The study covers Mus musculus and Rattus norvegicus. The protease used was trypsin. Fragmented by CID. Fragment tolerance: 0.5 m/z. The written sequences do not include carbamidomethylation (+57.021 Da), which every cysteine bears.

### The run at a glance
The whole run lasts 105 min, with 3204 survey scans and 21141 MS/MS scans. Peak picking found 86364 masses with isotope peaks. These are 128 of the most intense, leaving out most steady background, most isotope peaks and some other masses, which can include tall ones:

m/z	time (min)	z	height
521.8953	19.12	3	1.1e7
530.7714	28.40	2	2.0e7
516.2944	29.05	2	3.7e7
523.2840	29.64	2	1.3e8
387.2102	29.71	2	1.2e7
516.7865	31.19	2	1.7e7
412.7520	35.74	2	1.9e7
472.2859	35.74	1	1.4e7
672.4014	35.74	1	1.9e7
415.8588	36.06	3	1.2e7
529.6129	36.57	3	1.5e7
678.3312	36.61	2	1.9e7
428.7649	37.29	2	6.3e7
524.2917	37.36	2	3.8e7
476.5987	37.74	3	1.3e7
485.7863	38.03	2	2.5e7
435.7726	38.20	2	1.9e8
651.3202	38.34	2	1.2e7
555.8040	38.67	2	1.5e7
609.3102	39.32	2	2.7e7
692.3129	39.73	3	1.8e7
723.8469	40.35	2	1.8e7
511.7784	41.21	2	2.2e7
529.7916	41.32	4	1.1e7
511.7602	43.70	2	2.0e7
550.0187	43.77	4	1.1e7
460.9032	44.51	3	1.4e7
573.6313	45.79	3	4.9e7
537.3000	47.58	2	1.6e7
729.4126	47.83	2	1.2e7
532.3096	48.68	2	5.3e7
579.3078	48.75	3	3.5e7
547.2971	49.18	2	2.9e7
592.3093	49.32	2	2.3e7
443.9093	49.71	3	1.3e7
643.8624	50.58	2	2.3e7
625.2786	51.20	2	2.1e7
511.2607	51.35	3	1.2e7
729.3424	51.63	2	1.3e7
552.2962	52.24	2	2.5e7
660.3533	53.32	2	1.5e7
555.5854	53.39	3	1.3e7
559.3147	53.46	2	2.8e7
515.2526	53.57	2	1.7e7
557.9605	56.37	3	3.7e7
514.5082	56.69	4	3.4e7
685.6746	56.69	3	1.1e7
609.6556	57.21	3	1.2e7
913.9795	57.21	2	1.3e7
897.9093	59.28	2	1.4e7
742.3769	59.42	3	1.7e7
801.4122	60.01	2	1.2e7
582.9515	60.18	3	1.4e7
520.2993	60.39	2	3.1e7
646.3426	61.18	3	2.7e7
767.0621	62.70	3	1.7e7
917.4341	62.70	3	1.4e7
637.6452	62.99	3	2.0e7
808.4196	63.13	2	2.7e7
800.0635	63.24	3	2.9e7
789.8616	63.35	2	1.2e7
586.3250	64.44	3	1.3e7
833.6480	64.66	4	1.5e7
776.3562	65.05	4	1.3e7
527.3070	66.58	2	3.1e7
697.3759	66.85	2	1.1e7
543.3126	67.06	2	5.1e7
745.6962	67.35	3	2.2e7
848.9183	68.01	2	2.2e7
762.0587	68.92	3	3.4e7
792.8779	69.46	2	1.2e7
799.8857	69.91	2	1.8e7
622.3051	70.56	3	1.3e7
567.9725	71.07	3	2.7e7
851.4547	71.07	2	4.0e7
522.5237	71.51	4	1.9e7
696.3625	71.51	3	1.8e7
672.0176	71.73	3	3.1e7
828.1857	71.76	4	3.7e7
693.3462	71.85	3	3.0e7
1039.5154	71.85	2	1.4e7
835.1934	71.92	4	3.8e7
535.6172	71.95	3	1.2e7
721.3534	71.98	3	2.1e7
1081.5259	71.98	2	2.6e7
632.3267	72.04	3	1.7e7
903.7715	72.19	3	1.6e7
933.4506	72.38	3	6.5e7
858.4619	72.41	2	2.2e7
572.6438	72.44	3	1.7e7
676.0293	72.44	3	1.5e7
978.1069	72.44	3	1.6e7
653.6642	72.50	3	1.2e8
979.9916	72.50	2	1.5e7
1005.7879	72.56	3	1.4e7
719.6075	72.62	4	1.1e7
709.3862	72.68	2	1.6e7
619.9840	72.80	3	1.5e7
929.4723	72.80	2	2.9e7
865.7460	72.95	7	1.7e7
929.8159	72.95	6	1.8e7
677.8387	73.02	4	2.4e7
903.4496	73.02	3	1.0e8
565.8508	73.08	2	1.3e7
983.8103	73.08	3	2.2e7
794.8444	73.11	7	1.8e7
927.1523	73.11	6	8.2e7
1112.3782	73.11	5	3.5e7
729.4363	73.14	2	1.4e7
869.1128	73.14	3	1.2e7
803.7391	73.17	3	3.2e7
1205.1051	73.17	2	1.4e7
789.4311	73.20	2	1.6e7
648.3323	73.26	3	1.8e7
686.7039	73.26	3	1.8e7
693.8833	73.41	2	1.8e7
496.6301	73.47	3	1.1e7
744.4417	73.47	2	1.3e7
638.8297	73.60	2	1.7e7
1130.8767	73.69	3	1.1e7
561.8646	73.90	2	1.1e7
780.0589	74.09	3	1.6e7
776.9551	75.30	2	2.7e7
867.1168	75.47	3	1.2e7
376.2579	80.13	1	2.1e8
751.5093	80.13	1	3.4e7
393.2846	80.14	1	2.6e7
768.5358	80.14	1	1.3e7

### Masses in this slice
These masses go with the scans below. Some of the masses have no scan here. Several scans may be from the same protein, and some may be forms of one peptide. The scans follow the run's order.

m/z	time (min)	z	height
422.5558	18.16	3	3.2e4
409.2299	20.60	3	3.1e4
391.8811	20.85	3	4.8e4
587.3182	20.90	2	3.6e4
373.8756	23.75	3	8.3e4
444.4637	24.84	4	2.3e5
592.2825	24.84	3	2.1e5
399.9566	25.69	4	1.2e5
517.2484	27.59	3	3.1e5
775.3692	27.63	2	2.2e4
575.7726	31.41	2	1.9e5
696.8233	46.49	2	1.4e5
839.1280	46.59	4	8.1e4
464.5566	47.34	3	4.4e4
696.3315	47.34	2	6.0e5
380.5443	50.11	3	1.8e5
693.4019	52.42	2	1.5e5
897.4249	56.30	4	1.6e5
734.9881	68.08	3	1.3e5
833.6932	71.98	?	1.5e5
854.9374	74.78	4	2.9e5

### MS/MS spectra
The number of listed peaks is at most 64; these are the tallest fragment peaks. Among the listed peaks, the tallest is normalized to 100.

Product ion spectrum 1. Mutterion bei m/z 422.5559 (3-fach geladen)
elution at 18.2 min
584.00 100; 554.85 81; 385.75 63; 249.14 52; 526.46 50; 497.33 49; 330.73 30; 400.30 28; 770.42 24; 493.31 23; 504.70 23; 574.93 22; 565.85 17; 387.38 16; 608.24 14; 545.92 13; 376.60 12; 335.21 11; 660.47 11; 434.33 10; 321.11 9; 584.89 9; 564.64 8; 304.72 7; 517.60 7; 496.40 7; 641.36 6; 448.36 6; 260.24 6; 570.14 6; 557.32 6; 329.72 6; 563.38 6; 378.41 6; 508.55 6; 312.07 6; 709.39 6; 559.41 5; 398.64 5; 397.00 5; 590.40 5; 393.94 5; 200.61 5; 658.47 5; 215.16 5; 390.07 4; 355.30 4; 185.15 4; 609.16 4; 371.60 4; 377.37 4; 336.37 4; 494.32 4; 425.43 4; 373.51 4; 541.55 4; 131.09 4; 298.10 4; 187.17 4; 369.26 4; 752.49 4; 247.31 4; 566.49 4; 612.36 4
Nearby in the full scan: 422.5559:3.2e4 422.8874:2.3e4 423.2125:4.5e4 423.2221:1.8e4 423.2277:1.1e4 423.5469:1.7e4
Peptide call: VDKITTDSASTK (98%)
Source protein: Pleckstrin homology domain containing, family A member 5 (Plekha5, E9Q6H8)
Ion assignments:
584.00 100 [y11^2]; 554.85 81 [?]; 385.75 63 [?]; 249.14 52 [?]; 526.46 50 [y10^2]; 497.33 49 [?]; 330.73 30 [?]; 400.30 28 [?]; 770.42 24 [?]; 493.31 23 [y5]; 504.70 23 [?]; 574.93 22 [y11-H2O^2]; 565.85 17 [?]; 387.38 16 [b7^2]; 608.24 14 [y6]; 545.92 13 [?]; 376.60 12 [?]; 335.21 11 [y3]; 660.47 11 [?]; 434.33 10 [?]; 321.11 9 [b6-H2O^2 or b6-NH3^2]; 584.89 9 [?]; 564.64 8 [?]; 304.72 7 [y6^2]; 517.60 7 [?]; 496.40 7 [?]; 641.36 6 [?]; 448.36 6 [?]; 260.24 6 [?]; 570.14 6 [?]; 557.32 6 [b5]; 329.72 6 [b6^2]; 563.38 6 [?]; 378.41 6 [?]; 508.55 6 [?]; 312.07 6 [?]; 709.39 6 [y7]; 559.41 5 [?]; 398.64 5 [?]; 397.00 5 [?]; 590.40 5 [?]; 393.94 5 [?]; 200.61 5 [?]; 658.47 5 [b6]; 215.16 5 [b2]; 390.07 4 [?]; 355.30 4 [y7^2]; 185.15 4 [?]; 609.16 4 [y6 iso1]; 371.60 4 [?]; 377.37 4 [?]; 336.37 4 [?]; 494.32 4 [y5 iso1]; 425.43 4 [?]; 373.51 4 [?]; 541.55 4 [?]; 131.09 4 [?]; 298.10 4 [?]; 187.17 4 [a2]; 369.26 4 [?]; 752.49 4 [?]; 247.31 4 [?]; 566.49 4 [?]; 612.36 4 [?]

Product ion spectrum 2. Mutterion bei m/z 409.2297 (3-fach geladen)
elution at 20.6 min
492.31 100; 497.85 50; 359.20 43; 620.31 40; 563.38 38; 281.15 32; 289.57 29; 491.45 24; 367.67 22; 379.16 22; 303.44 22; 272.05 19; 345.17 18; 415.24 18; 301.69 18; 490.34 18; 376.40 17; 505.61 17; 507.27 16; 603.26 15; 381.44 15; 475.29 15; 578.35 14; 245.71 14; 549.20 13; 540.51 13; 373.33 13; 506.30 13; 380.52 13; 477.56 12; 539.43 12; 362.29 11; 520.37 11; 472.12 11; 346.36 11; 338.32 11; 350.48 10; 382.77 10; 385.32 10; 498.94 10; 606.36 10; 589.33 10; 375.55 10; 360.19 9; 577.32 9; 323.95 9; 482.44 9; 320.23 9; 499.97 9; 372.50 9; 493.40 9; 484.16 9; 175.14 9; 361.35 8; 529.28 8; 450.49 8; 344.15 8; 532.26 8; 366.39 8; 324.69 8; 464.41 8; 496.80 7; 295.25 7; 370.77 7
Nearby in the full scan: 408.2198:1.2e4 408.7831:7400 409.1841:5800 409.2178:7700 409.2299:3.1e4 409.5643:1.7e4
Peptide call: KIHQVQGYPR (99%)
Source protein: Pleckstrin homology domain containing, family A member 5 (Plekha5, E9Q6H8)
Ion assignments:
492.31 100 [y4]; 497.85 50 [?]; 359.20 43 [?]; 620.31 40 [y5]; 563.38 38 [?]; 281.15 32 [?]; 289.57 29 [?]; 491.45 24 [?]; 367.67 22 [b6^2]; 379.16 22 [b3]; 303.44 22 [?]; 272.05 19 [y2]; 345.17 18 [?]; 415.24 18 [?]; 301.69 18 [?]; 490.34 18 [?]; 376.40 17 [?]; 505.61 17 [?]; 507.27 16 [b4]; 603.26 15 [?]; 381.44 15 [?]; 475.29 15 [?]; 578.35 14 [?]; 245.71 14 [?]; 549.20 13 [?]; 540.51 13 [?]; 373.33 13 [?]; 506.30 13 [?]; 380.52 13 [?]; 477.56 12 [?]; 539.43 12 [?]; 362.29 11 [?]; 520.37 11 [?]; 472.12 11 [?]; 346.36 11 [?]; 338.32 11 [?]; 350.48 10 [?]; 382.77 10 [?]; 385.32 10 [?]; 498.94 10 [?]; 606.36 10 [b5]; 589.33 10 [?]; 375.55 10 [?]; 360.19 9 [?]; 577.32 9 [?]; 323.95 9 [?]; 482.44 9 [?]; 320.23 9 [?]; 499.97 9 [?]; 372.50 9 [?]; 493.40 9 [y4 iso1]; 484.16 9 [?]; 175.14 9 [y1]; 361.35 8 [?]; 529.28 8 [?]; 450.49 8 [?]; 344.15 8 [?]; 532.26 8 [?]; 366.39 8 [?]; 324.69 8 [?]; 464.41 8 [?]; 496.80 7 [?]; 295.25 7 [?]; 370.77 7 [?]

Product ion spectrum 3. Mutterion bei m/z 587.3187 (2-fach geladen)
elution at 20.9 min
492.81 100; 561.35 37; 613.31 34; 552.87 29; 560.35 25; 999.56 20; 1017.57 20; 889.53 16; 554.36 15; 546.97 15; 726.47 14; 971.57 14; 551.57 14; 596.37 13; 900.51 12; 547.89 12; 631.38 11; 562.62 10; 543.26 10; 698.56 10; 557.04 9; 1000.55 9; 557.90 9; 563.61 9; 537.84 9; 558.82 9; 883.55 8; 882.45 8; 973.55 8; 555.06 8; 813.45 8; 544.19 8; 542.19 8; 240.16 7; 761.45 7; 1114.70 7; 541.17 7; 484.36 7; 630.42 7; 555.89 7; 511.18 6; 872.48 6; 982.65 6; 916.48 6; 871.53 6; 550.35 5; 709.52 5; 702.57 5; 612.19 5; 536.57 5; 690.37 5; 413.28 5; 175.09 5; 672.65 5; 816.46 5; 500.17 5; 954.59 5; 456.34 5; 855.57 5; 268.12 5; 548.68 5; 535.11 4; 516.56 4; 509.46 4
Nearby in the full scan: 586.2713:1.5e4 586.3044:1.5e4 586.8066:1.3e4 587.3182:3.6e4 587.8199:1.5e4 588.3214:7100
Peptide call: RQQAELSSVR (99%)
Source protein: Pleckstrin homology domain containing, family A member 5 (Plekha5, E9Q6H8)
Ion assignments:
492.81 100 [?]; 561.35 37 [y5]; 613.31 34 [b5]; 552.87 29 [?]; 560.35 25 [?]; 999.56 20 [b9]; 1017.57 20 [y9]; 889.53 16 [y8]; 554.36 15 [?]; 546.97 15 [?]; 726.47 14 [b6]; 971.57 14 [a9]; 551.57 14 [?]; 596.37 13 [b5-NH3]; 900.51 12 [b8]; 547.89 12 [?]; 631.38 11 [?]; 562.62 10 [?]; 543.26 10 [y5-H2O]; 698.56 10 [?]; 557.04 9 [?]; 1000.55 9 [?]; 557.90 9 [?]; 563.61 9 [?]; 537.84 9 [?]; 558.82 9 [?]; 883.55 8 [b8-NH3]; 882.45 8 [b8-H2O]; 973.55 8 [?]; 555.06 8 [?]; 813.45 8 [b7]; 544.19 8 [?]; 542.19 8 [?]; 240.16 7 [?]; 761.45 7 [y7]; 1114.70 7 [?]; 541.17 7 [?]; 484.36 7 [b4]; 630.42 7 [?]; 555.89 7 [?]; 511.18 6 [?]; 872.48 6 [?]; 982.65 6 [b9-NH3]; 916.48 6 [?]; 871.53 6 [y8-H2O]; 550.35 5 [?]; 709.52 5 [b6-NH3]; 702.57 5 [?]; 612.19 5 [?]; 536.57 5 [?]; 690.37 5 [y6]; 413.28 5 [b3]; 175.09 5 [y1]; 672.65 5 [?]; 816.46 5 [?]; 500.17 5 [?]; 954.59 5 [?]; 456.34 5 [a4]; 855.57 5 [?]; 268.12 5 [b2-NH3]; 548.68 5 [?]; 535.11 4 [?]; 516.56 4 [?]; 509.46 4 [y9^2]

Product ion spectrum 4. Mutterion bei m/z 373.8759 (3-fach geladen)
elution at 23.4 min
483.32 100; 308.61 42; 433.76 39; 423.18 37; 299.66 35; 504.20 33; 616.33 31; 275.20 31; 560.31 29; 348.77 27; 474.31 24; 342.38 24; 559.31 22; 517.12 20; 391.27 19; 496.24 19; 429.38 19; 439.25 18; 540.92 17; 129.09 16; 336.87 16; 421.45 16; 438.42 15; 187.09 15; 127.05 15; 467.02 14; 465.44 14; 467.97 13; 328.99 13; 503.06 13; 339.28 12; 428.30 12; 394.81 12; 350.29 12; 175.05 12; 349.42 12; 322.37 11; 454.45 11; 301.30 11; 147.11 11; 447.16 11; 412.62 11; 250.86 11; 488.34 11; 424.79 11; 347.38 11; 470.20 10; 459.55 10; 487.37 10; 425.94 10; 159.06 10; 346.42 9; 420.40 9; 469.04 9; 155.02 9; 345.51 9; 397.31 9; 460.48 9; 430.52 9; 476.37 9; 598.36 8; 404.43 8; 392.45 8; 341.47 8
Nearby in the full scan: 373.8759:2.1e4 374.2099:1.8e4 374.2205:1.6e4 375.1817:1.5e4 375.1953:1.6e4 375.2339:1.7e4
Peptide call: GPVHLPEDKK (99%)
Source protein: Pleckstrin homology domain containing, family A member 5 (Plekha5, E9Q6H8)
Ion assignments:
483.32 100 [y8^2]; 308.61 42 [y5^2]; 433.76 39 [y7^2]; 423.18 37 [b8^2]; 299.66 35 [?]; 504.20 33 [b5]; 616.33 31 [y5]; 275.20 31 [y2]; 560.31 29 [?]; 348.77 27 [?]; 474.31 24 [?]; 342.38 24 [?]; 559.31 22 [?]; 517.12 20 [?]; 391.27 19 [b4]; 496.24 19 [?]; 429.38 19 [?]; 439.25 18 [?]; 540.92 17 [?]; 129.09 16 [?]; 336.87 16 [?]; 421.45 16 [?]; 438.42 15 [?]; 187.09 15 [?]; 127.05 15 [a2]; 467.02 14 [?]; 465.44 14 [?]; 467.97 13 [?]; 328.99 13 [?]; 503.06 13 [?]; 339.28 12 [?]; 428.30 12 [?]; 394.81 12 [?]; 350.29 12 [?]; 175.05 12 [?]; 349.42 12 [?]; 322.37 11 [?]; 454.45 11 [?]; 301.30 11 [b6^2]; 147.11 11 [y1]; 447.16 11 [?]; 412.62 11 [?]; 250.86 11 [?]; 488.34 11 [?]; 424.79 11 [?]; 347.38 11 [?]; 470.20 10 [?]; 459.55 10 [?]; 487.37 10 [b9^2]; 425.94 10 [?]; 159.06 10 [?]; 346.42 9 [?]; 420.40 9 [?]; 469.04 9 [?]; 155.02 9 [b2]; 345.51 9 [?]; 397.31 9 [?]; 460.48 9 [?]; 430.52 9 [?]; 476.37 9 [?]; 598.36 8 [?]; 404.43 8 [?]; 392.45 8 [?]; 341.47 8 [?]

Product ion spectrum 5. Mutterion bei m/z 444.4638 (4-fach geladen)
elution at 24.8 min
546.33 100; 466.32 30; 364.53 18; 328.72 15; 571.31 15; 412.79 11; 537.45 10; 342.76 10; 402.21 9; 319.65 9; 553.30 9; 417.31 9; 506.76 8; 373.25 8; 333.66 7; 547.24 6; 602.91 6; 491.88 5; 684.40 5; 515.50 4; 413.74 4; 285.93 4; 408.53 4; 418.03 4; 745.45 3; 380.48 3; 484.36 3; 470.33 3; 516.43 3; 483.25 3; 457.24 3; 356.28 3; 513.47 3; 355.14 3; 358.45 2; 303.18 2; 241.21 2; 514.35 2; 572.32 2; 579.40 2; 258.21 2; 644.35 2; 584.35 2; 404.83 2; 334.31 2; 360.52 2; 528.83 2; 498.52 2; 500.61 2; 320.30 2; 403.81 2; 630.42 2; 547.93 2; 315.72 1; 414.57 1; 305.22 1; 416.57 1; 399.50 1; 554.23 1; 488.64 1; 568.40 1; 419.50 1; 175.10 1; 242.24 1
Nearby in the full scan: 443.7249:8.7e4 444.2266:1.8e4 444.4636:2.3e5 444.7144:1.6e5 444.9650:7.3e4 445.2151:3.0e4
Peptide call: TRPESICSVTSSGHEK (99%)
Source protein: Pleckstrin homology domain containing, family A member 5 (Plekha5, E9Q6H8)
Ion assignments:
546.33 100 [y10^2]; 466.32 30 [y9^2 or b8^2]; 364.53 18 [?]; 328.72 15 [?]; 571.31 15 [b5]; 412.79 11 [?]; 537.45 10 [y10-H2O^2]; 342.76 10 [b6^2]; 402.21 9 [y11^3]; 319.65 9 [?]; 553.30 9 [b5-H2O]; 417.31 9 [?]; 506.76 8 [y14^3 or b9-H2O^2]; 373.25 8 [?]; 333.66 7 [?]; 547.24 6 [?]; 602.91 6 [y11^2]; 491.88 5 [?]; 684.40 5 [b6]; 515.50 4 [?]; 413.74 4 [?]; 285.93 4 [?]; 408.53 4 [?]; 418.03 4 [?]; 745.45 3 [y7]; 380.48 3 [?]; 484.36 3 [b4]; 470.33 3 [y4]; 516.43 3 [?]; 483.25 3 [?]; 457.24 3 [?]; 356.28 3 [?]; 513.47 3 [?]; 355.14 3 [b3]; 358.45 2 [?]; 303.18 2 [?]; 241.21 2 [?]; 514.35 2 [?]; 572.32 2 [b5 iso1]; 579.40 2 [?]; 258.21 2 [?]; 644.35 2 [y6]; 584.35 2 [?]; 404.83 2 [?]; 334.31 2 [?]; 360.52 2 [?]; 528.83 2 [?]; 498.52 2 [?]; 500.61 2 [?]; 320.30 2 [?]; 403.81 2 [?]; 630.42 2 [?]; 547.93 2 [?]; 315.72 1 [?]; 414.57 1 [?]; 305.22 1 [?]; 416.57 1 [?]; 399.50 1 [?]; 554.23 1 [b5-H2O iso1]; 488.64 1 [?]; 568.40 1 [?]; 419.50 1 [?]; 175.10 1 [?]; 242.24 1 [?]

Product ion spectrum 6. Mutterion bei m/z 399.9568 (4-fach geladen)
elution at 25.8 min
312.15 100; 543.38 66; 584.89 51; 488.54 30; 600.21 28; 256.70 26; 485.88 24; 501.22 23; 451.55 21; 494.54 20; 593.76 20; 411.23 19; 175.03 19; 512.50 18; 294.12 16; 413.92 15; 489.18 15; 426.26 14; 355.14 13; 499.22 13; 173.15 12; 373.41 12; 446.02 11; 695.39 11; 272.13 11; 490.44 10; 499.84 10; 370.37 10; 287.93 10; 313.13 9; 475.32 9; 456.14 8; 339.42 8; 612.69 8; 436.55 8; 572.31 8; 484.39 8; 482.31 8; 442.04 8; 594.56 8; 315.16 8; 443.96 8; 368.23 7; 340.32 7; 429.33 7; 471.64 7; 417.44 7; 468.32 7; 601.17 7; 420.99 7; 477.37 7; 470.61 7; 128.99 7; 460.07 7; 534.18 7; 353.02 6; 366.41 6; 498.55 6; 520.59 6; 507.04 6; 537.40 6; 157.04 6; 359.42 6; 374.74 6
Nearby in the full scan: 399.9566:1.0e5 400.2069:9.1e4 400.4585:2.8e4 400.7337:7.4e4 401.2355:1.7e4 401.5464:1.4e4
Peptide call: RDDNVKELDTVHR (99%)
Source protein: Pleckstrin homology domain containing, family A member 5 (Plekha5, E9Q6H8)
Ion assignments:
312.15 100 [y2]; 543.38 66 [b9^2]; 584.89 51 [b10-H2O^2]; 488.54 30 [?]; 600.21 28 [b5]; 256.70 26 [y4^2]; 485.88 24 [b8^2]; 501.22 23 [b4]; 451.55 21 [?]; 494.54 20 [?]; 593.76 20 [b10^2]; 411.23 19 [y3]; 175.03 19 [y1]; 512.50 18 [?]; 294.12 16 [y2-H2O]; 413.92 15 [?]; 489.18 15 [?]; 426.26 14 [?]; 355.14 13 [?]; 499.22 13 [y8^2]; 173.15 12 [?]; 373.41 12 [?]; 446.02 11 [?]; 695.39 11 [?]; 272.13 11 [b2]; 490.44 10 [?]; 499.84 10 [?]; 370.37 10 [?]; 287.93 10 [?]; 313.13 9 [?]; 475.32 9 [?]; 456.14 8 [?]; 339.42 8 [?]; 612.69 8 [?]; 436.55 8 [?]; 572.31 8 [a5]; 484.39 8 [?]; 482.31 8 [?]; 442.04 8 [?]; 594.56 8 [?]; 315.16 8 [?]; 443.96 8 [?]; 368.23 7 [?]; 340.32 7 [?]; 429.33 7 [?]; 471.64 7 [?]; 417.44 7 [?]; 468.32 7 [?]; 601.17 7 [b5 iso1]; 420.99 7 [?]; 477.37 7 [?]; 470.61 7 [?]; 128.99 7 [?]; 460.07 7 [?]; 534.18 7 [?]; 353.02 6 [?]; 366.41 6 [?]; 498.55 6 [?]; 520.59 6 [?]; 507.04 6 [?]; 537.40 6 [?]; 157.04 6 [?]; 359.42 6 [?]; 374.74 6 [?]

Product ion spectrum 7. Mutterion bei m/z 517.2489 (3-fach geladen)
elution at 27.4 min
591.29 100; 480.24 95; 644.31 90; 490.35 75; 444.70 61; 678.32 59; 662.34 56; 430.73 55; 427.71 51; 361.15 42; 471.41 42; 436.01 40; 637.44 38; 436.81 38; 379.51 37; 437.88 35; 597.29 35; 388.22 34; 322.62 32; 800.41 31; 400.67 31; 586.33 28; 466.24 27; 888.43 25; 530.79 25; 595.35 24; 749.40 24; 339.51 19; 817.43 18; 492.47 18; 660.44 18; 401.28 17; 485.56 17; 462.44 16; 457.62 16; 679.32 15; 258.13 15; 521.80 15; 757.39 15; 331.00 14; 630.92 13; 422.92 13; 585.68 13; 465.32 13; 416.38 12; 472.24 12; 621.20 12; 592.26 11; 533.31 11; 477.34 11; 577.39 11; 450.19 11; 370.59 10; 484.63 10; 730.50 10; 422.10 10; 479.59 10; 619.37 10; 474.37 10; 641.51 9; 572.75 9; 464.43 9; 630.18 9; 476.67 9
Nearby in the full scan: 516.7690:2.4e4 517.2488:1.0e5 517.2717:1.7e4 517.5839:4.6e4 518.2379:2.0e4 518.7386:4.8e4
Peptide call: GGSHPNAGPLATEADR (99%)
Source protein: Pleckstrin homology domain containing, family A member 5 (Plekha5, E9Q6H8)
Ion assignments:
591.29 100 [y5]; 480.24 95 [b11^2]; 644.31 90 [?]; 490.35 75 [y4]; 444.70 61 [b10^2]; 678.32 59 [b8]; 662.34 56 [y6]; 430.73 55 [?]; 427.71 51 [?]; 361.15 42 [y3]; 471.41 42 [?]; 436.01 40 [?]; 637.44 38 [?]; 436.81 38 [?]; 379.51 37 [?]; 437.88 35 [?]; 597.29 35 [?]; 388.22 34 [b9^2]; 322.62 32 [?]; 800.41 31 [?]; 400.67 31 [?]; 586.33 28 [?]; 466.24 27 [?]; 888.43 25 [b10]; 530.79 25 [b12^2]; 595.35 24 [b13^2]; 749.40 24 [?]; 339.51 19 [?]; 817.43 18 [?]; 492.47 18 [?]; 660.44 18 [?]; 401.28 17 [?]; 485.56 17 [?]; 462.44 16 [?]; 457.62 16 [?]; 679.32 15 [b8 iso1]; 258.13 15 [?]; 521.80 15 [?]; 757.39 15 [y7-H2O or b9-H2O]; 331.00 14 [?]; 630.92 13 [b14^2]; 422.92 13 [?]; 585.68 13 [?]; 465.32 13 [y9^2]; 416.38 12 [?]; 472.24 12 [?]; 621.20 12 [b7]; 592.26 11 [y5 iso1]; 533.31 11 [?]; 477.34 11 [?]; 577.39 11 [?]; 450.19 11 [?]; 370.59 10 [?]; 484.63 10 [?]; 730.50 10 [?]; 422.10 10 [?]; 479.59 10 [?]; 619.37 10 [?]; 474.37 10 [?]; 641.51 9 [?]; 572.75 9 [?]; 464.43 9 [?]; 630.18 9 [?]; 476.67 9 [?]

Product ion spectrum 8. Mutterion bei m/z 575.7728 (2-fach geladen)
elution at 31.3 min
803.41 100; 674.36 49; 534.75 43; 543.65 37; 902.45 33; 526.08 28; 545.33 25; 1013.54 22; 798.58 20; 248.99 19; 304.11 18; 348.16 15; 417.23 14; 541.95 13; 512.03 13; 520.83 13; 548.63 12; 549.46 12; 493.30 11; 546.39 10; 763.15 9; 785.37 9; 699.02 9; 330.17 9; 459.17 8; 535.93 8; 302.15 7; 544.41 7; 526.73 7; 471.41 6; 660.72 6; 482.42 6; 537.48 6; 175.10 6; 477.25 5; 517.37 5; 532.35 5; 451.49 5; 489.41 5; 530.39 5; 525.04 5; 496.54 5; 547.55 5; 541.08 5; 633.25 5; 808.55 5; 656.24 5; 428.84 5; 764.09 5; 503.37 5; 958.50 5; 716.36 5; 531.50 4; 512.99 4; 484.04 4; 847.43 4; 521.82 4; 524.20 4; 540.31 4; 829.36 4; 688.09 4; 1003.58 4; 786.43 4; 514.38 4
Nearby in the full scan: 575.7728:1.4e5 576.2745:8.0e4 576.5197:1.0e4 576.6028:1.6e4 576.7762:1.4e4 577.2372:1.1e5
Peptide call: M[+15.9949]TVEEQLER (99%)
Source protein: Pleckstrin homology domain containing, family A member 5 (Plekha5, E9Q6H8)
Ion assignments:
803.41 100 [y6]; 674.36 49 [y5]; 534.75 43 [?]; 543.65 37 [?]; 902.45 33 [y7]; 526.08 28 [?]; 545.33 25 [y4]; 1013.54 22 [?]; 798.58 20 [?]; 248.99 19 [b2]; 304.11 18 [y2]; 348.16 15 [b3]; 417.23 14 [y3]; 541.95 13 [?]; 512.03 13 [?]; 520.83 13 [?]; 548.63 12 [?]; 549.46 12 [?]; 493.30 11 [y8-H2O^2]; 546.39 10 [y4 iso1]; 763.15 9 [?]; 785.37 9 [y6-H2O]; 699.02 9 [?]; 330.17 9 [b3-H2O]; 459.17 8 [b4-H2O]; 535.93 8 [?]; 302.15 7 [?]; 544.41 7 [?]; 526.73 7 [?]; 471.41 6 [?]; 660.72 6 [?]; 482.42 6 [?]; 537.48 6 [?]; 175.10 6 [y1]; 477.25 5 [b4]; 517.37 5 [?]; 532.35 5 [?]; 451.49 5 [?]; 489.41 5 [?]; 530.39 5 [?]; 525.04 5 [?]; 496.54 5 [?]; 547.55 5 [?]; 541.08 5 [?]; 633.25 5 [?]; 808.55 5 [?]; 656.24 5 [y5-H2O]; 428.84 5 [?]; 764.09 5 [?]; 503.37 5 [?]; 958.50 5 [b8-H2O]; 716.36 5 [b6-H2O]; 531.50 4 [?]; 512.99 4 [?]; 484.04 4 [?]; 847.43 4 [b7]; 521.82 4 [?]; 524.20 4 [?]; 540.31 4 [?]; 829.36 4 [b7-H2O]; 688.09 4 [?]; 1003.58 4 [y8]; 786.43 4 [?]; 514.38 4 [?]

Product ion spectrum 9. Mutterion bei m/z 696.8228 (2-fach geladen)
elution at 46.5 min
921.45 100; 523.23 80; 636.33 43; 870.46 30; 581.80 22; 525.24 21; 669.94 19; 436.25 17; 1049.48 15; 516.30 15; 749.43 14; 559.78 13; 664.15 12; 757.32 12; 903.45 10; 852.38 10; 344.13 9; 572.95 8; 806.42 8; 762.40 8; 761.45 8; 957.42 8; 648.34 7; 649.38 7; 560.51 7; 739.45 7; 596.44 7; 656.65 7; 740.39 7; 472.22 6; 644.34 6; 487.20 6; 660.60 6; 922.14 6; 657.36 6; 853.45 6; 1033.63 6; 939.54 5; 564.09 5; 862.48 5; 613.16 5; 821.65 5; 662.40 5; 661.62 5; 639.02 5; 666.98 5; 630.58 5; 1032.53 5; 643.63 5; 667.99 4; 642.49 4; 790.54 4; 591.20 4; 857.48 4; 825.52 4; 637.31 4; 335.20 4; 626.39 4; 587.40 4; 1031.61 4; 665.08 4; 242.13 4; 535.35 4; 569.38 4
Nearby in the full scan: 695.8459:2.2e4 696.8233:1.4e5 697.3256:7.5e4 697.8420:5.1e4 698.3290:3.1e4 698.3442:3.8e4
Peptide call: DDLQN[+0.9840]GLLSTCR (99%)
Source protein: Pleckstrin homology domain containing, family A member 5 (Plekha5, E9Q6H8)
Ion assignments:
921.45 100 [y8]; 523.23 80 [y4]; 636.33 43 [y5]; 870.46 30 [b8]; 581.80 22 [y10^2]; 525.24 21 [y9^2]; 669.94 19 [?]; 436.25 17 [y3]; 1049.48 15 [y9]; 516.30 15 [y9-H2O^2]; 749.43 14 [y6]; 559.78 13 [?]; 664.15 12 [?]; 757.32 12 [b7]; 903.45 10 [y8-H2O]; 852.38 10 [b8-H2O]; 344.13 9 [b3]; 572.95 8 [y10-H2O^2]; 806.42 8 [y7]; 762.40 8 [?]; 761.45 8 [?]; 957.42 8 [b9]; 648.34 7 [?]; 649.38 7 [?]; 560.51 7 [?]; 739.45 7 [?]; 596.44 7 [?]; 656.65 7 [?]; 740.39 7 [?]; 472.22 6 [b4]; 644.34 6 [b6]; 487.20 6 [?]; 660.60 6 [?]; 922.14 6 [?]; 657.36 6 [?]; 853.45 6 [?]; 1033.63 6 [?]; 939.54 5 [b9-H2O]; 564.09 5 [?]; 862.48 5 [?]; 613.16 5 [?]; 821.65 5 [?]; 662.40 5 [?]; 661.62 5 [?]; 639.02 5 [?]; 666.98 5 [?]; 630.58 5 [?]; 1032.53 5 [y9-NH3]; 643.63 5 [?]; 667.99 4 [?]; 642.49 4 [?]; 790.54 4 [?]; 591.20 4 [?]; 857.48 4 [?]; 825.52 4 [?]; 637.31 4 [y5 iso1]; 335.20 4 [y2]; 626.39 4 [?]; 587.40 4 [?]; 1031.61 4 [?]; 665.08 4 [?]; 242.13 4 [?]; 535.35 4 [?]; 569.38 4 [?]

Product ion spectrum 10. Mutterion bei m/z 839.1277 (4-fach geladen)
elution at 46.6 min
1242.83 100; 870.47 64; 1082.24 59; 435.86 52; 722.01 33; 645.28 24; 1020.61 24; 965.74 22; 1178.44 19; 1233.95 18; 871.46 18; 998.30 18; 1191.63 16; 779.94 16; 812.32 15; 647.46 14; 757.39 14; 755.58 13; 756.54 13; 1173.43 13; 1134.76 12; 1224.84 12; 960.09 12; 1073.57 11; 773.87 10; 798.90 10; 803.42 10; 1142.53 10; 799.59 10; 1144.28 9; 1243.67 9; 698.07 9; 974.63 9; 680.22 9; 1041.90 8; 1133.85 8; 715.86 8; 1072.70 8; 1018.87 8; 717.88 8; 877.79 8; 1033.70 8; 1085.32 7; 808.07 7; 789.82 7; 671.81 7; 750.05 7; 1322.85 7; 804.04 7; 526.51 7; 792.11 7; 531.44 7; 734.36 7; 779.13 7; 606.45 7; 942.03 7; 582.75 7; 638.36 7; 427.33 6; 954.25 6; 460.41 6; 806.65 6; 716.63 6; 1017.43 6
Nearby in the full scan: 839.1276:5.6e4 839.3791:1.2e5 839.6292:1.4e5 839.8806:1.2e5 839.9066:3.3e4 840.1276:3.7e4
Peptide call: ENDVKPDYETPAAQCAHLEDAEPQNADIGR (99%)
Source protein: Pleckstrin homology domain containing, family A member 5 (Plekha5, E9Q6H8)
Ion assignments:
1242.83 100 [b22^2]; 870.47 64 [y8]; 1082.24 59 [y20^2]; 435.86 52 [y8^2]; 722.01 33 [y20^3]; 645.28 24 [y6]; 1020.61 24 [b18^2]; 965.74 22 [b26^3]; 1178.44 19 [b21^2]; 1233.95 18 [?]; 871.46 18 [y8 iso1]; 998.30 18 [y18^2]; 1191.63 16 [b10]; 779.94 16 [b14^2 or b21-H2O^3]; 812.32 15 [?]; 647.46 14 [?]; 757.39 14 [?]; 755.58 13 [y21^3 or y7-H2O]; 756.54 13 [?]; 1173.43 13 [b10-H2O]; 1134.76 12 [?]; 1224.84 12 [?]; 960.09 12 [?]; 1073.57 11 [?]; 773.87 10 [?]; 798.90 10 [?]; 803.42 10 [?]; 1142.53 10 [b20^2]; 799.59 10 [?]; 1144.28 9 [?]; 1243.67 9 [?]; 698.07 9 [?]; 974.63 9 [?]; 680.22 9 [?]; 1041.90 8 [b28^3]; 1133.85 8 [?]; 715.86 8 [?]; 1072.70 8 [?]; 1018.87 8 [?]; 717.88 8 [?]; 877.79 8 [?]; 1033.70 8 [y19^2]; 1085.32 7 [b19^2]; 808.07 7 [?]; 789.82 7 [?]; 671.81 7 [?]; 750.05 7 [?]; 1322.85 7 [?]; 804.04 7 [?]; 526.51 7 [?]; 792.11 7 [?]; 531.44 7 [y5]; 734.36 7 [?]; 779.13 7 [?]; 606.45 7 [?]; 942.03 7 [?]; 582.75 7 [?]; 638.36 7 [?]; 427.33 6 [?]; 954.25 6 [?]; 460.41 6 [y4]; 806.65 6 [?]; 716.63 6 [?]; 1017.43 6 [?]

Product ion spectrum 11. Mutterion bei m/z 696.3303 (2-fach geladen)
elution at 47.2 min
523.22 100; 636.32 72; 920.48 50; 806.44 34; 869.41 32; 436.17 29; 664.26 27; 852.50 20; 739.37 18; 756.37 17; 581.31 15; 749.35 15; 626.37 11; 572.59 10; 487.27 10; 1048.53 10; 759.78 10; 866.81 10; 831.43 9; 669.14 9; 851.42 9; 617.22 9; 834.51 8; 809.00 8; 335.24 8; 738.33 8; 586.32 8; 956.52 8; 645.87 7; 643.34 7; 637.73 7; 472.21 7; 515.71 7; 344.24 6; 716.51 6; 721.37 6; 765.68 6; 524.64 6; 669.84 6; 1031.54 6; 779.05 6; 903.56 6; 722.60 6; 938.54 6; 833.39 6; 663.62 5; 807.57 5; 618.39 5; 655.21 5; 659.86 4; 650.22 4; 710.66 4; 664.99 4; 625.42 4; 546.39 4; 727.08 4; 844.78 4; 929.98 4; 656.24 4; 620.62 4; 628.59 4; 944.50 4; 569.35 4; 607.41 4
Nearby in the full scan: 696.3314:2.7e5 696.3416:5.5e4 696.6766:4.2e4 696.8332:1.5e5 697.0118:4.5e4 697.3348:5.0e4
Against scan 9, the neutral mass is about 0.99 Da lighter. Shared peaks include scan 9's b4, y2, y3, y4, y5, y6, y7 and y10^2.
Peptide call: DDLQNGLLSTCR (99%)
Source protein: Pleckstrin homology domain containing, family A member 5 (Plekha5, E9Q6H8)
Ion assignments:
523.22 100 [y4]; 636.32 72 [y5]; 920.48 50 [y8]; 806.44 34 [y7]; 869.41 32 [b8]; 436.17 29 [y3]; 664.26 27 [?]; 852.50 20 [b8-NH3]; 739.37 18 [b7-NH3]; 756.37 17 [b7]; 581.31 15 [y10^2]; 749.35 15 [y6]; 626.37 11 [?]; 572.59 10 [?]; 487.27 10 [?]; 1048.53 10 [y9]; 759.78 10 [?]; 866.81 10 [?]; 831.43 9 [?]; 669.14 9 [?]; 851.42 9 [b8-H2O]; 617.22 9 [?]; 834.51 8 [?]; 809.00 8 [?]; 335.24 8 [y2]; 738.33 8 [b7-H2O]; 586.32 8 [b5]; 956.52 8 [b9]; 645.87 7 [?]; 643.34 7 [b6]; 637.73 7 [?]; 472.21 7 [b4]; 515.71 7 [?]; 344.24 6 [b3]; 716.51 6 [?]; 721.37 6 [?]; 765.68 6 [?]; 524.64 6 [?]; 669.84 6 [?]; 1031.54 6 [y9-NH3]; 779.05 6 [?]; 903.56 6 [?]; 722.60 6 [?]; 938.54 6 [b9-H2O]; 833.39 6 [?]; 663.62 5 [?]; 807.57 5 [y7 iso1]; 618.39 5 [?]; 655.21 5 [?]; 659.86 4 [?]; 650.22 4 [?]; 710.66 4 [?]; 664.99 4 [?]; 625.42 4 [?]; 546.39 4 [?]; 727.08 4 [?]; 844.78 4 [?]; 929.98 4 [?]; 656.24 4 [?]; 620.62 4 [?]; 628.59 4 [?]; 944.50 4 [?]; 569.35 4 [b5-NH3]; 607.41 4 [?]

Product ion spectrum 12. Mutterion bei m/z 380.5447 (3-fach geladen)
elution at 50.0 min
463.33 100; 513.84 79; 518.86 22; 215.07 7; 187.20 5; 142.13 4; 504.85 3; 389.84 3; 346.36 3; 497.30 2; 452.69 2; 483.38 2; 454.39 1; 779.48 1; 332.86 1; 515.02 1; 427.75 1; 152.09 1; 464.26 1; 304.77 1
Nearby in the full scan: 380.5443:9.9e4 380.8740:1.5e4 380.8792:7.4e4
Peptide call: ITFNFRVDK (99%)
Source protein: Pleckstrin homology domain containing, family A member 5 (Plekha5, E9Q6H8)
Ion assignments:
463.33 100 [y7^2]; 513.84 79 [y8^2]; 518.86 22 [?]; 215.07 7 [b2]; 187.20 5 [a2]; 142.13 4 [?]; 504.85 3 [y8-H2O^2]; 389.84 3 [y6^2]; 346.36 3 [?]; 497.30 2 [b8^2]; 452.69 2 [?]; 483.38 2 [?]; 454.39 1 [?]; 779.48 1 [b6]; 332.86 1 [?]; 515.02 1 [?]; 427.75 1 [?]; 152.09 1 [?]; 464.26 1 [?]; 304.77 1 [?]

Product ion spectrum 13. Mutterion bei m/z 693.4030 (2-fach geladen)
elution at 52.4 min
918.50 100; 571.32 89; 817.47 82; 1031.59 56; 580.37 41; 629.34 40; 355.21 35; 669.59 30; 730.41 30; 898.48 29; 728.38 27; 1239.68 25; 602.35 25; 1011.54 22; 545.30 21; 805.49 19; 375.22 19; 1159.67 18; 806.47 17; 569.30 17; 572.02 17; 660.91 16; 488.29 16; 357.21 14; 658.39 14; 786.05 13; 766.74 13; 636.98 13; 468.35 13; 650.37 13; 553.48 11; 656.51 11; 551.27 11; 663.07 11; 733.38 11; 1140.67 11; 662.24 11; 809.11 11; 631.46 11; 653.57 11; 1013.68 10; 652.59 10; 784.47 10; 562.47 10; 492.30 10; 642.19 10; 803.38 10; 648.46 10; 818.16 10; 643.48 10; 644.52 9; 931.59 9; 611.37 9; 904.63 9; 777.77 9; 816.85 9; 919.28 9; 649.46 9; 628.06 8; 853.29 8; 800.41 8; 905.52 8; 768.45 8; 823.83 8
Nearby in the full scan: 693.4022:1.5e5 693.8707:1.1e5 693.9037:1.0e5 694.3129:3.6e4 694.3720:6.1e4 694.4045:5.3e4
Peptide call: LLQLTSQNIEVK (99%)
Source protein: Inactive phospholipase D5 (Pld5, Q3UNN8)
Ion assignments:
918.50 100 [y8]; 571.32 89 [y10-H2O^2]; 817.47 82 [y7]; 1031.59 56 [y9]; 580.37 41 [y10^2]; 629.34 40 [?]; 355.21 35 [b3]; 669.59 30 [?]; 730.41 30 [y6]; 898.48 29 [b8]; 728.38 27 [?]; 1239.68 25 [b11]; 602.35 25 [y5]; 1011.54 22 [b9]; 545.30 21 [?]; 805.49 19 [?]; 375.22 19 [y3]; 1159.67 18 [y10]; 806.47 17 [?]; 569.30 17 [b5]; 572.02 17 [?]; 660.91 16 [?]; 488.29 16 [y4]; 357.21 14 [?]; 658.39 14 [?]; 786.05 13 [?]; 766.74 13 [?]; 636.98 13 [y11^2]; 468.35 13 [b4]; 650.37 13 [?]; 553.48 11 [?]; 656.51 11 [b6]; 551.27 11 [b5-H2O]; 663.07 11 [?]; 733.38 11 [?]; 1140.67 11 [b10]; 662.24 11 [?]; 809.11 11 [?]; 631.46 11 [?]; 653.57 11 [?]; 1013.68 10 [?]; 652.59 10 [?]; 784.47 10 [b7]; 562.47 10 [?]; 492.30 10 [?]; 642.19 10 [?]; 803.38 10 [?]; 648.46 10 [?]; 818.16 10 [?]; 643.48 10 [?]; 644.52 9 [?]; 931.59 9 [?]; 611.37 9 [?]; 904.63 9 [?]; 777.77 9 [?]; 816.85 9 [?]; 919.28 9 [?]; 649.46 9 [?]; 628.06 8 [?]; 853.29 8 [?]; 800.41 8 [y7-NH3]; 905.52 8 [?]; 768.45 8 [?]; 823.83 8 [?]

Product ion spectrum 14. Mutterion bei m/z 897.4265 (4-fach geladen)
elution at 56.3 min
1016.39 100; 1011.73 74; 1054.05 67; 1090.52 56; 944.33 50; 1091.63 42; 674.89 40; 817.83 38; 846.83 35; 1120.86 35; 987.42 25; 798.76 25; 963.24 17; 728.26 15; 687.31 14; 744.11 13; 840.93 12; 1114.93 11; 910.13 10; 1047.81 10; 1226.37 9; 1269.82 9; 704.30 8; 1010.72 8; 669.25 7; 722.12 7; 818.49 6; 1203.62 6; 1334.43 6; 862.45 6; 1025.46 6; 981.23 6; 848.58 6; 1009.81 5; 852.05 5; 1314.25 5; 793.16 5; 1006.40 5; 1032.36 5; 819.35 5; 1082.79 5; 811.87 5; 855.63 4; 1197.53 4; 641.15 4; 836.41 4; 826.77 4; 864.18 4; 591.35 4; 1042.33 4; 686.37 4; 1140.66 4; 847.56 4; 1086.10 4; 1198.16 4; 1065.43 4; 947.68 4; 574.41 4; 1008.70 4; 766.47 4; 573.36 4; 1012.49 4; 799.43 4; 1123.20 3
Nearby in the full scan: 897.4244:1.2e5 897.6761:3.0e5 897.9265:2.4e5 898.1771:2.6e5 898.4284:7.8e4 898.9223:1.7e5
Peptide call: LNSLLSEYESGPDCPPQNVHYRPINVNSSDGK (99%)
Source protein: Pleckstrin homology domain containing, family A member 5 (Plekha5, E9Q6H8)
Ion assignments:
1016.39 100 [y27^3]; 1011.73 74 [y18^2]; 1054.05 67 [y28^3]; 1090.52 56 [b29^3]; 944.33 50 [b17^2 or y25^3]; 1091.63 42 [?]; 674.89 40 [y18^3]; 817.83 38 [y22^3]; 846.83 35 [y23^3]; 1120.86 35 [y30^3]; 987.42 25 [y26^3]; 798.76 25 [y21^3]; 963.24 17 [y17^2]; 728.26 15 [y19^3]; 687.31 14 [?]; 744.11 13 [y13^2]; 840.93 12 [y23-H2O^3]; 1114.93 11 [?]; 910.13 10 [?]; 1047.81 10 [?]; 1226.37 9 [y22^2]; 1269.82 9 [y23^2]; 704.30 8 [?]; 1010.72 8 [?]; 669.25 7 [?]; 722.12 7 [?]; 818.49 6 [?]; 1203.62 6 [?]; 1334.43 6 [?]; 862.45 6 [?]; 1025.46 6 [?]; 981.23 6 [?]; 848.58 6 [?]; 1009.81 5 [?]; 852.05 5 [?]; 1314.25 5 [?]; 793.16 5 [?]; 1006.40 5 [?]; 1032.36 5 [?]; 819.35 5 [?]; 1082.79 5 [?]; 811.87 5 [?]; 855.63 4 [?]; 1197.53 4 [y21^2]; 641.15 4 [?]; 836.41 4 [?]; 826.77 4 [?]; 864.18 4 [?]; 591.35 4 [?]; 1042.33 4 [?]; 686.37 4 [?]; 1140.66 4 [?]; 847.56 4 [?]; 1086.10 4 [?]; 1198.16 4 [?]; 1065.43 4 [?]; 947.68 4 [?]; 574.41 4 [?]; 1008.70 4 [?]; 766.47 4 [?]; 573.36 4 [?]; 1012.49 4 [?]; 799.43 4 [?]; 1123.20 3 [?]

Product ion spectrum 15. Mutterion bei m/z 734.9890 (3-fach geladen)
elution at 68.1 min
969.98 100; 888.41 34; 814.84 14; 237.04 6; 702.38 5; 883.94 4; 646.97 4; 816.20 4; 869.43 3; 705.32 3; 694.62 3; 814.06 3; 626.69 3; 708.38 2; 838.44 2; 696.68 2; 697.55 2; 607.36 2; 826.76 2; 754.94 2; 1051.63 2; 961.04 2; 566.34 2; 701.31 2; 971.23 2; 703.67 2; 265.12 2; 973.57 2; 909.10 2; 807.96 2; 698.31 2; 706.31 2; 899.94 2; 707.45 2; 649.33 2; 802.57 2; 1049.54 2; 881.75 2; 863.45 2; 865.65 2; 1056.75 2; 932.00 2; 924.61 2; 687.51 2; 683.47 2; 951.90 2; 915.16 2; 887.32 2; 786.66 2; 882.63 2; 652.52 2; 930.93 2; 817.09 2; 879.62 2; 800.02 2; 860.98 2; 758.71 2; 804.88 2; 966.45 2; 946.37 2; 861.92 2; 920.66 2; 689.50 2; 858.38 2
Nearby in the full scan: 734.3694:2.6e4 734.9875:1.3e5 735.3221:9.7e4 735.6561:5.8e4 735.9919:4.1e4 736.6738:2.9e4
Peptide call: TYYFCTDTGKEMELWMK (99%)
Source protein: Pleckstrin homology domain containing, family A member 5 (Plekha5, E9Q6H8)
Ion assignments:
969.98 100 [y15^2]; 888.41 34 [y14^2]; 814.84 14 [y13^2]; 237.04 6 [a2]; 702.38 5 [?]; 883.94 4 [?]; 646.97 4 [?]; 816.20 4 [?]; 869.43 3 [?]; 705.32 3 [?]; 694.62 3 [?]; 814.06 3 [b13^2]; 626.69 3 [?]; 708.38 2 [?]; 838.44 2 [?]; 696.68 2 [?]; 697.55 2 [?]; 607.36 2 [?]; 826.76 2 [?]; 754.94 2 [?]; 1051.63 2 [y16^2]; 961.04 2 [?]; 566.34 2 [?]; 701.31 2 [?]; 971.23 2 [?]; 703.67 2 [?]; 265.12 2 [b2]; 973.57 2 [?]; 909.10 2 [?]; 807.96 2 [?]; 698.31 2 [?]; 706.31 2 [?]; 899.94 2 [?]; 707.45 2 [?]; 649.33 2 [?]; 802.57 2 [?]; 1049.54 2 [?]; 881.75 2 [?]; 863.45 2 [?]; 865.65 2 [?]; 1056.75 2 [?]; 932.00 2 [?]; 924.61 2 [?]; 687.51 2 [?]; 683.47 2 [?]; 951.90 2 [?]; 915.16 2 [?]; 887.32 2 [?]; 786.66 2 [?]; 882.63 2 [?]; 652.52 2 [?]; 930.93 2 [?]; 817.09 2 [?]; 879.62 2 [?]; 800.02 2 [?]; 860.98 2 [?]; 758.71 2 [?]; 804.88 2 [?]; 966.45 2 [?]; 946.37 2 [?]; 861.92 2 [?]; 920.66 2 [?]; 689.50 2 [?]; 858.38 2 [?]

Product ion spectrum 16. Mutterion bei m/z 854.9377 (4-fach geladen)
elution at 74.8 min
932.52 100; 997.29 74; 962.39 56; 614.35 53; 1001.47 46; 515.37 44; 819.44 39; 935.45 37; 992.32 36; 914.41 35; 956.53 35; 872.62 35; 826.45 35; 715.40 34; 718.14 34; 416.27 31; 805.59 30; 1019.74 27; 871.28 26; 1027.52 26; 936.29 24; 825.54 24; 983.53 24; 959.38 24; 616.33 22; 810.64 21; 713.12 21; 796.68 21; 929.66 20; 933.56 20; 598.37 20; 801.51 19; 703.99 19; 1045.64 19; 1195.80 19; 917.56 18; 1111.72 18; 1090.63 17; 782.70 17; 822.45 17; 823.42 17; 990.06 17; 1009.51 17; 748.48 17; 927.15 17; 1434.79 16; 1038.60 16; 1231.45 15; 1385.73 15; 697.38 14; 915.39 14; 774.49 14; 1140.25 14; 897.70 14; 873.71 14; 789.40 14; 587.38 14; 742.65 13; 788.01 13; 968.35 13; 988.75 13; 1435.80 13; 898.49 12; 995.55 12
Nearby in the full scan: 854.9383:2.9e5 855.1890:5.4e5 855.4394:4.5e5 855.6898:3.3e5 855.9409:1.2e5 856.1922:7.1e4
Peptide call: YTLEQALLSASQEIEMNADNPAAIQTVVLQR (99%)
Source protein: Pleckstrin homology domain containing, family A member 5 (Plekha5, E9Q6H8)
Ion assignments:
932.52 100 [b8]; 997.29 74 [b18^2]; 962.39 56 [?]; 614.35 53 [y5]; 1001.47 46 [?]; 515.37 44 [y4]; 819.44 39 [b7]; 935.45 37 [y17^2]; 992.32 36 [y18^2]; 914.41 35 [b8-H2O]; 956.53 35 [y8]; 872.62 35 [?]; 826.45 35 [?]; 715.40 34 [y6]; 718.14 34 [?]; 416.27 31 [y3]; 805.59 30 [y15^2]; 1019.74 27 [b9]; 871.28 26 [y16^2]; 1027.52 26 [y9]; 936.29 24 [?]; 825.54 24 [y7-H2O]; 983.53 24 [?]; 959.38 24 [?]; 616.33 22 [?]; 810.64 21 [?]; 713.12 21 [y13^2]; 796.68 21 [?]; 929.66 20 [?]; 933.56 20 [b8 iso1]; 598.37 20 [y11^2]; 801.51 19 [b7-H2O]; 703.99 19 [?]; 1045.64 19 [b19-H2O^2]; 1195.80 19 [y11 or b22^2]; 917.56 18 [?]; 1111.72 18 [b20^2 or y20-H2O^2]; 1090.63 17 [b10]; 782.70 17 [?]; 822.45 17 [?]; 823.42 17 [?]; 990.06 17 [?]; 1009.51 17 [?]; 748.48 17 [y14^2]; 927.15 17 [?]; 1434.79 16 [b13]; 1038.60 16 [?]; 1231.45 15 [b23^2]; 1385.73 15 [?]; 697.38 14 [y6-H2O]; 915.39 14 [b8-H2O iso1]; 774.49 14 [?]; 1140.25 14 [?]; 897.70 14 [?]; 873.71 14 [?]; 789.40 14 [?]; 587.38 14 [?]; 742.65 13 [?]; 788.01 13 [?]; 968.35 13 [?]; 988.75 13 [?]; 1435.80 13 [b13 iso1]; 898.49 12 [?]; 995.55 12 [?]

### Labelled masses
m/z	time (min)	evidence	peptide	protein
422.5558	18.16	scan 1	VDKITTDSASTK	Plekha5
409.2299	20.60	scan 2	KIHQVQGYPR	Plekha5
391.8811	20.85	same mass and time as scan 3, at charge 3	RQQAELSSVR	Plekha5
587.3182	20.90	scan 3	RQQAELSSVR	Plekha5
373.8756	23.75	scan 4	GPVHLPEDKK	Plekha5
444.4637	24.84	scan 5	TRPESICSVTSSGHEK	Plekha5
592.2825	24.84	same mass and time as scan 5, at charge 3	TRPESICSVTSSGHEK	Plekha5
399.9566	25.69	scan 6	RDDNVKELDTVHR	Plekha5
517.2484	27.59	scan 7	GGSHPNAGPLATEADR	Plekha5
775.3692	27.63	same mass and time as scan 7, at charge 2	GGSHPNAGPLATEADR	Plekha5
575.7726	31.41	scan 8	M[+15.9949]TVEEQLER	Plekha5
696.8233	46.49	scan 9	DDLQN[+0.9840]GLLSTCR	Plekha5
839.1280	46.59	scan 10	ENDVKPDYETPAAQCAHLEDAEPQNADIGR	Plekha5
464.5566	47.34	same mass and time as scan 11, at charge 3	DDLQNGLLSTCR	Plekha5
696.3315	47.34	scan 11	DDLQNGLLSTCR	Plekha5
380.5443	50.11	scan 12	ITFNFRVDK	Plekha5
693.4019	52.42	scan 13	LLQLTSQNIEVK	Pld5
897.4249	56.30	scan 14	LNSLLSEYESGPDCPPQNVHYRPINVNSSDGK	Plekha5
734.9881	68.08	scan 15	TYYFCTDTGKEMELWMK	Plekha5
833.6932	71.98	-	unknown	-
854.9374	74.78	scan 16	YTLEQALLSASQEIEMNADNPAAIQTVVLQR	Plekha5

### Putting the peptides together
- Scans 1, 2, 3, 4, 5, 6, 7, 8, 9, 10, 11, 12, 14, 15 and 16: 14 peptides of Pleckstrin homology domain containing, family A member 5 (Plekha5, E9Q6H8). These scans cover residues 246-262, 278-295, 353-384, 395-410, 474-489, 634-643, 767-809, 943-961, 1065-1073 and 1113-1155 of its 1269 residues.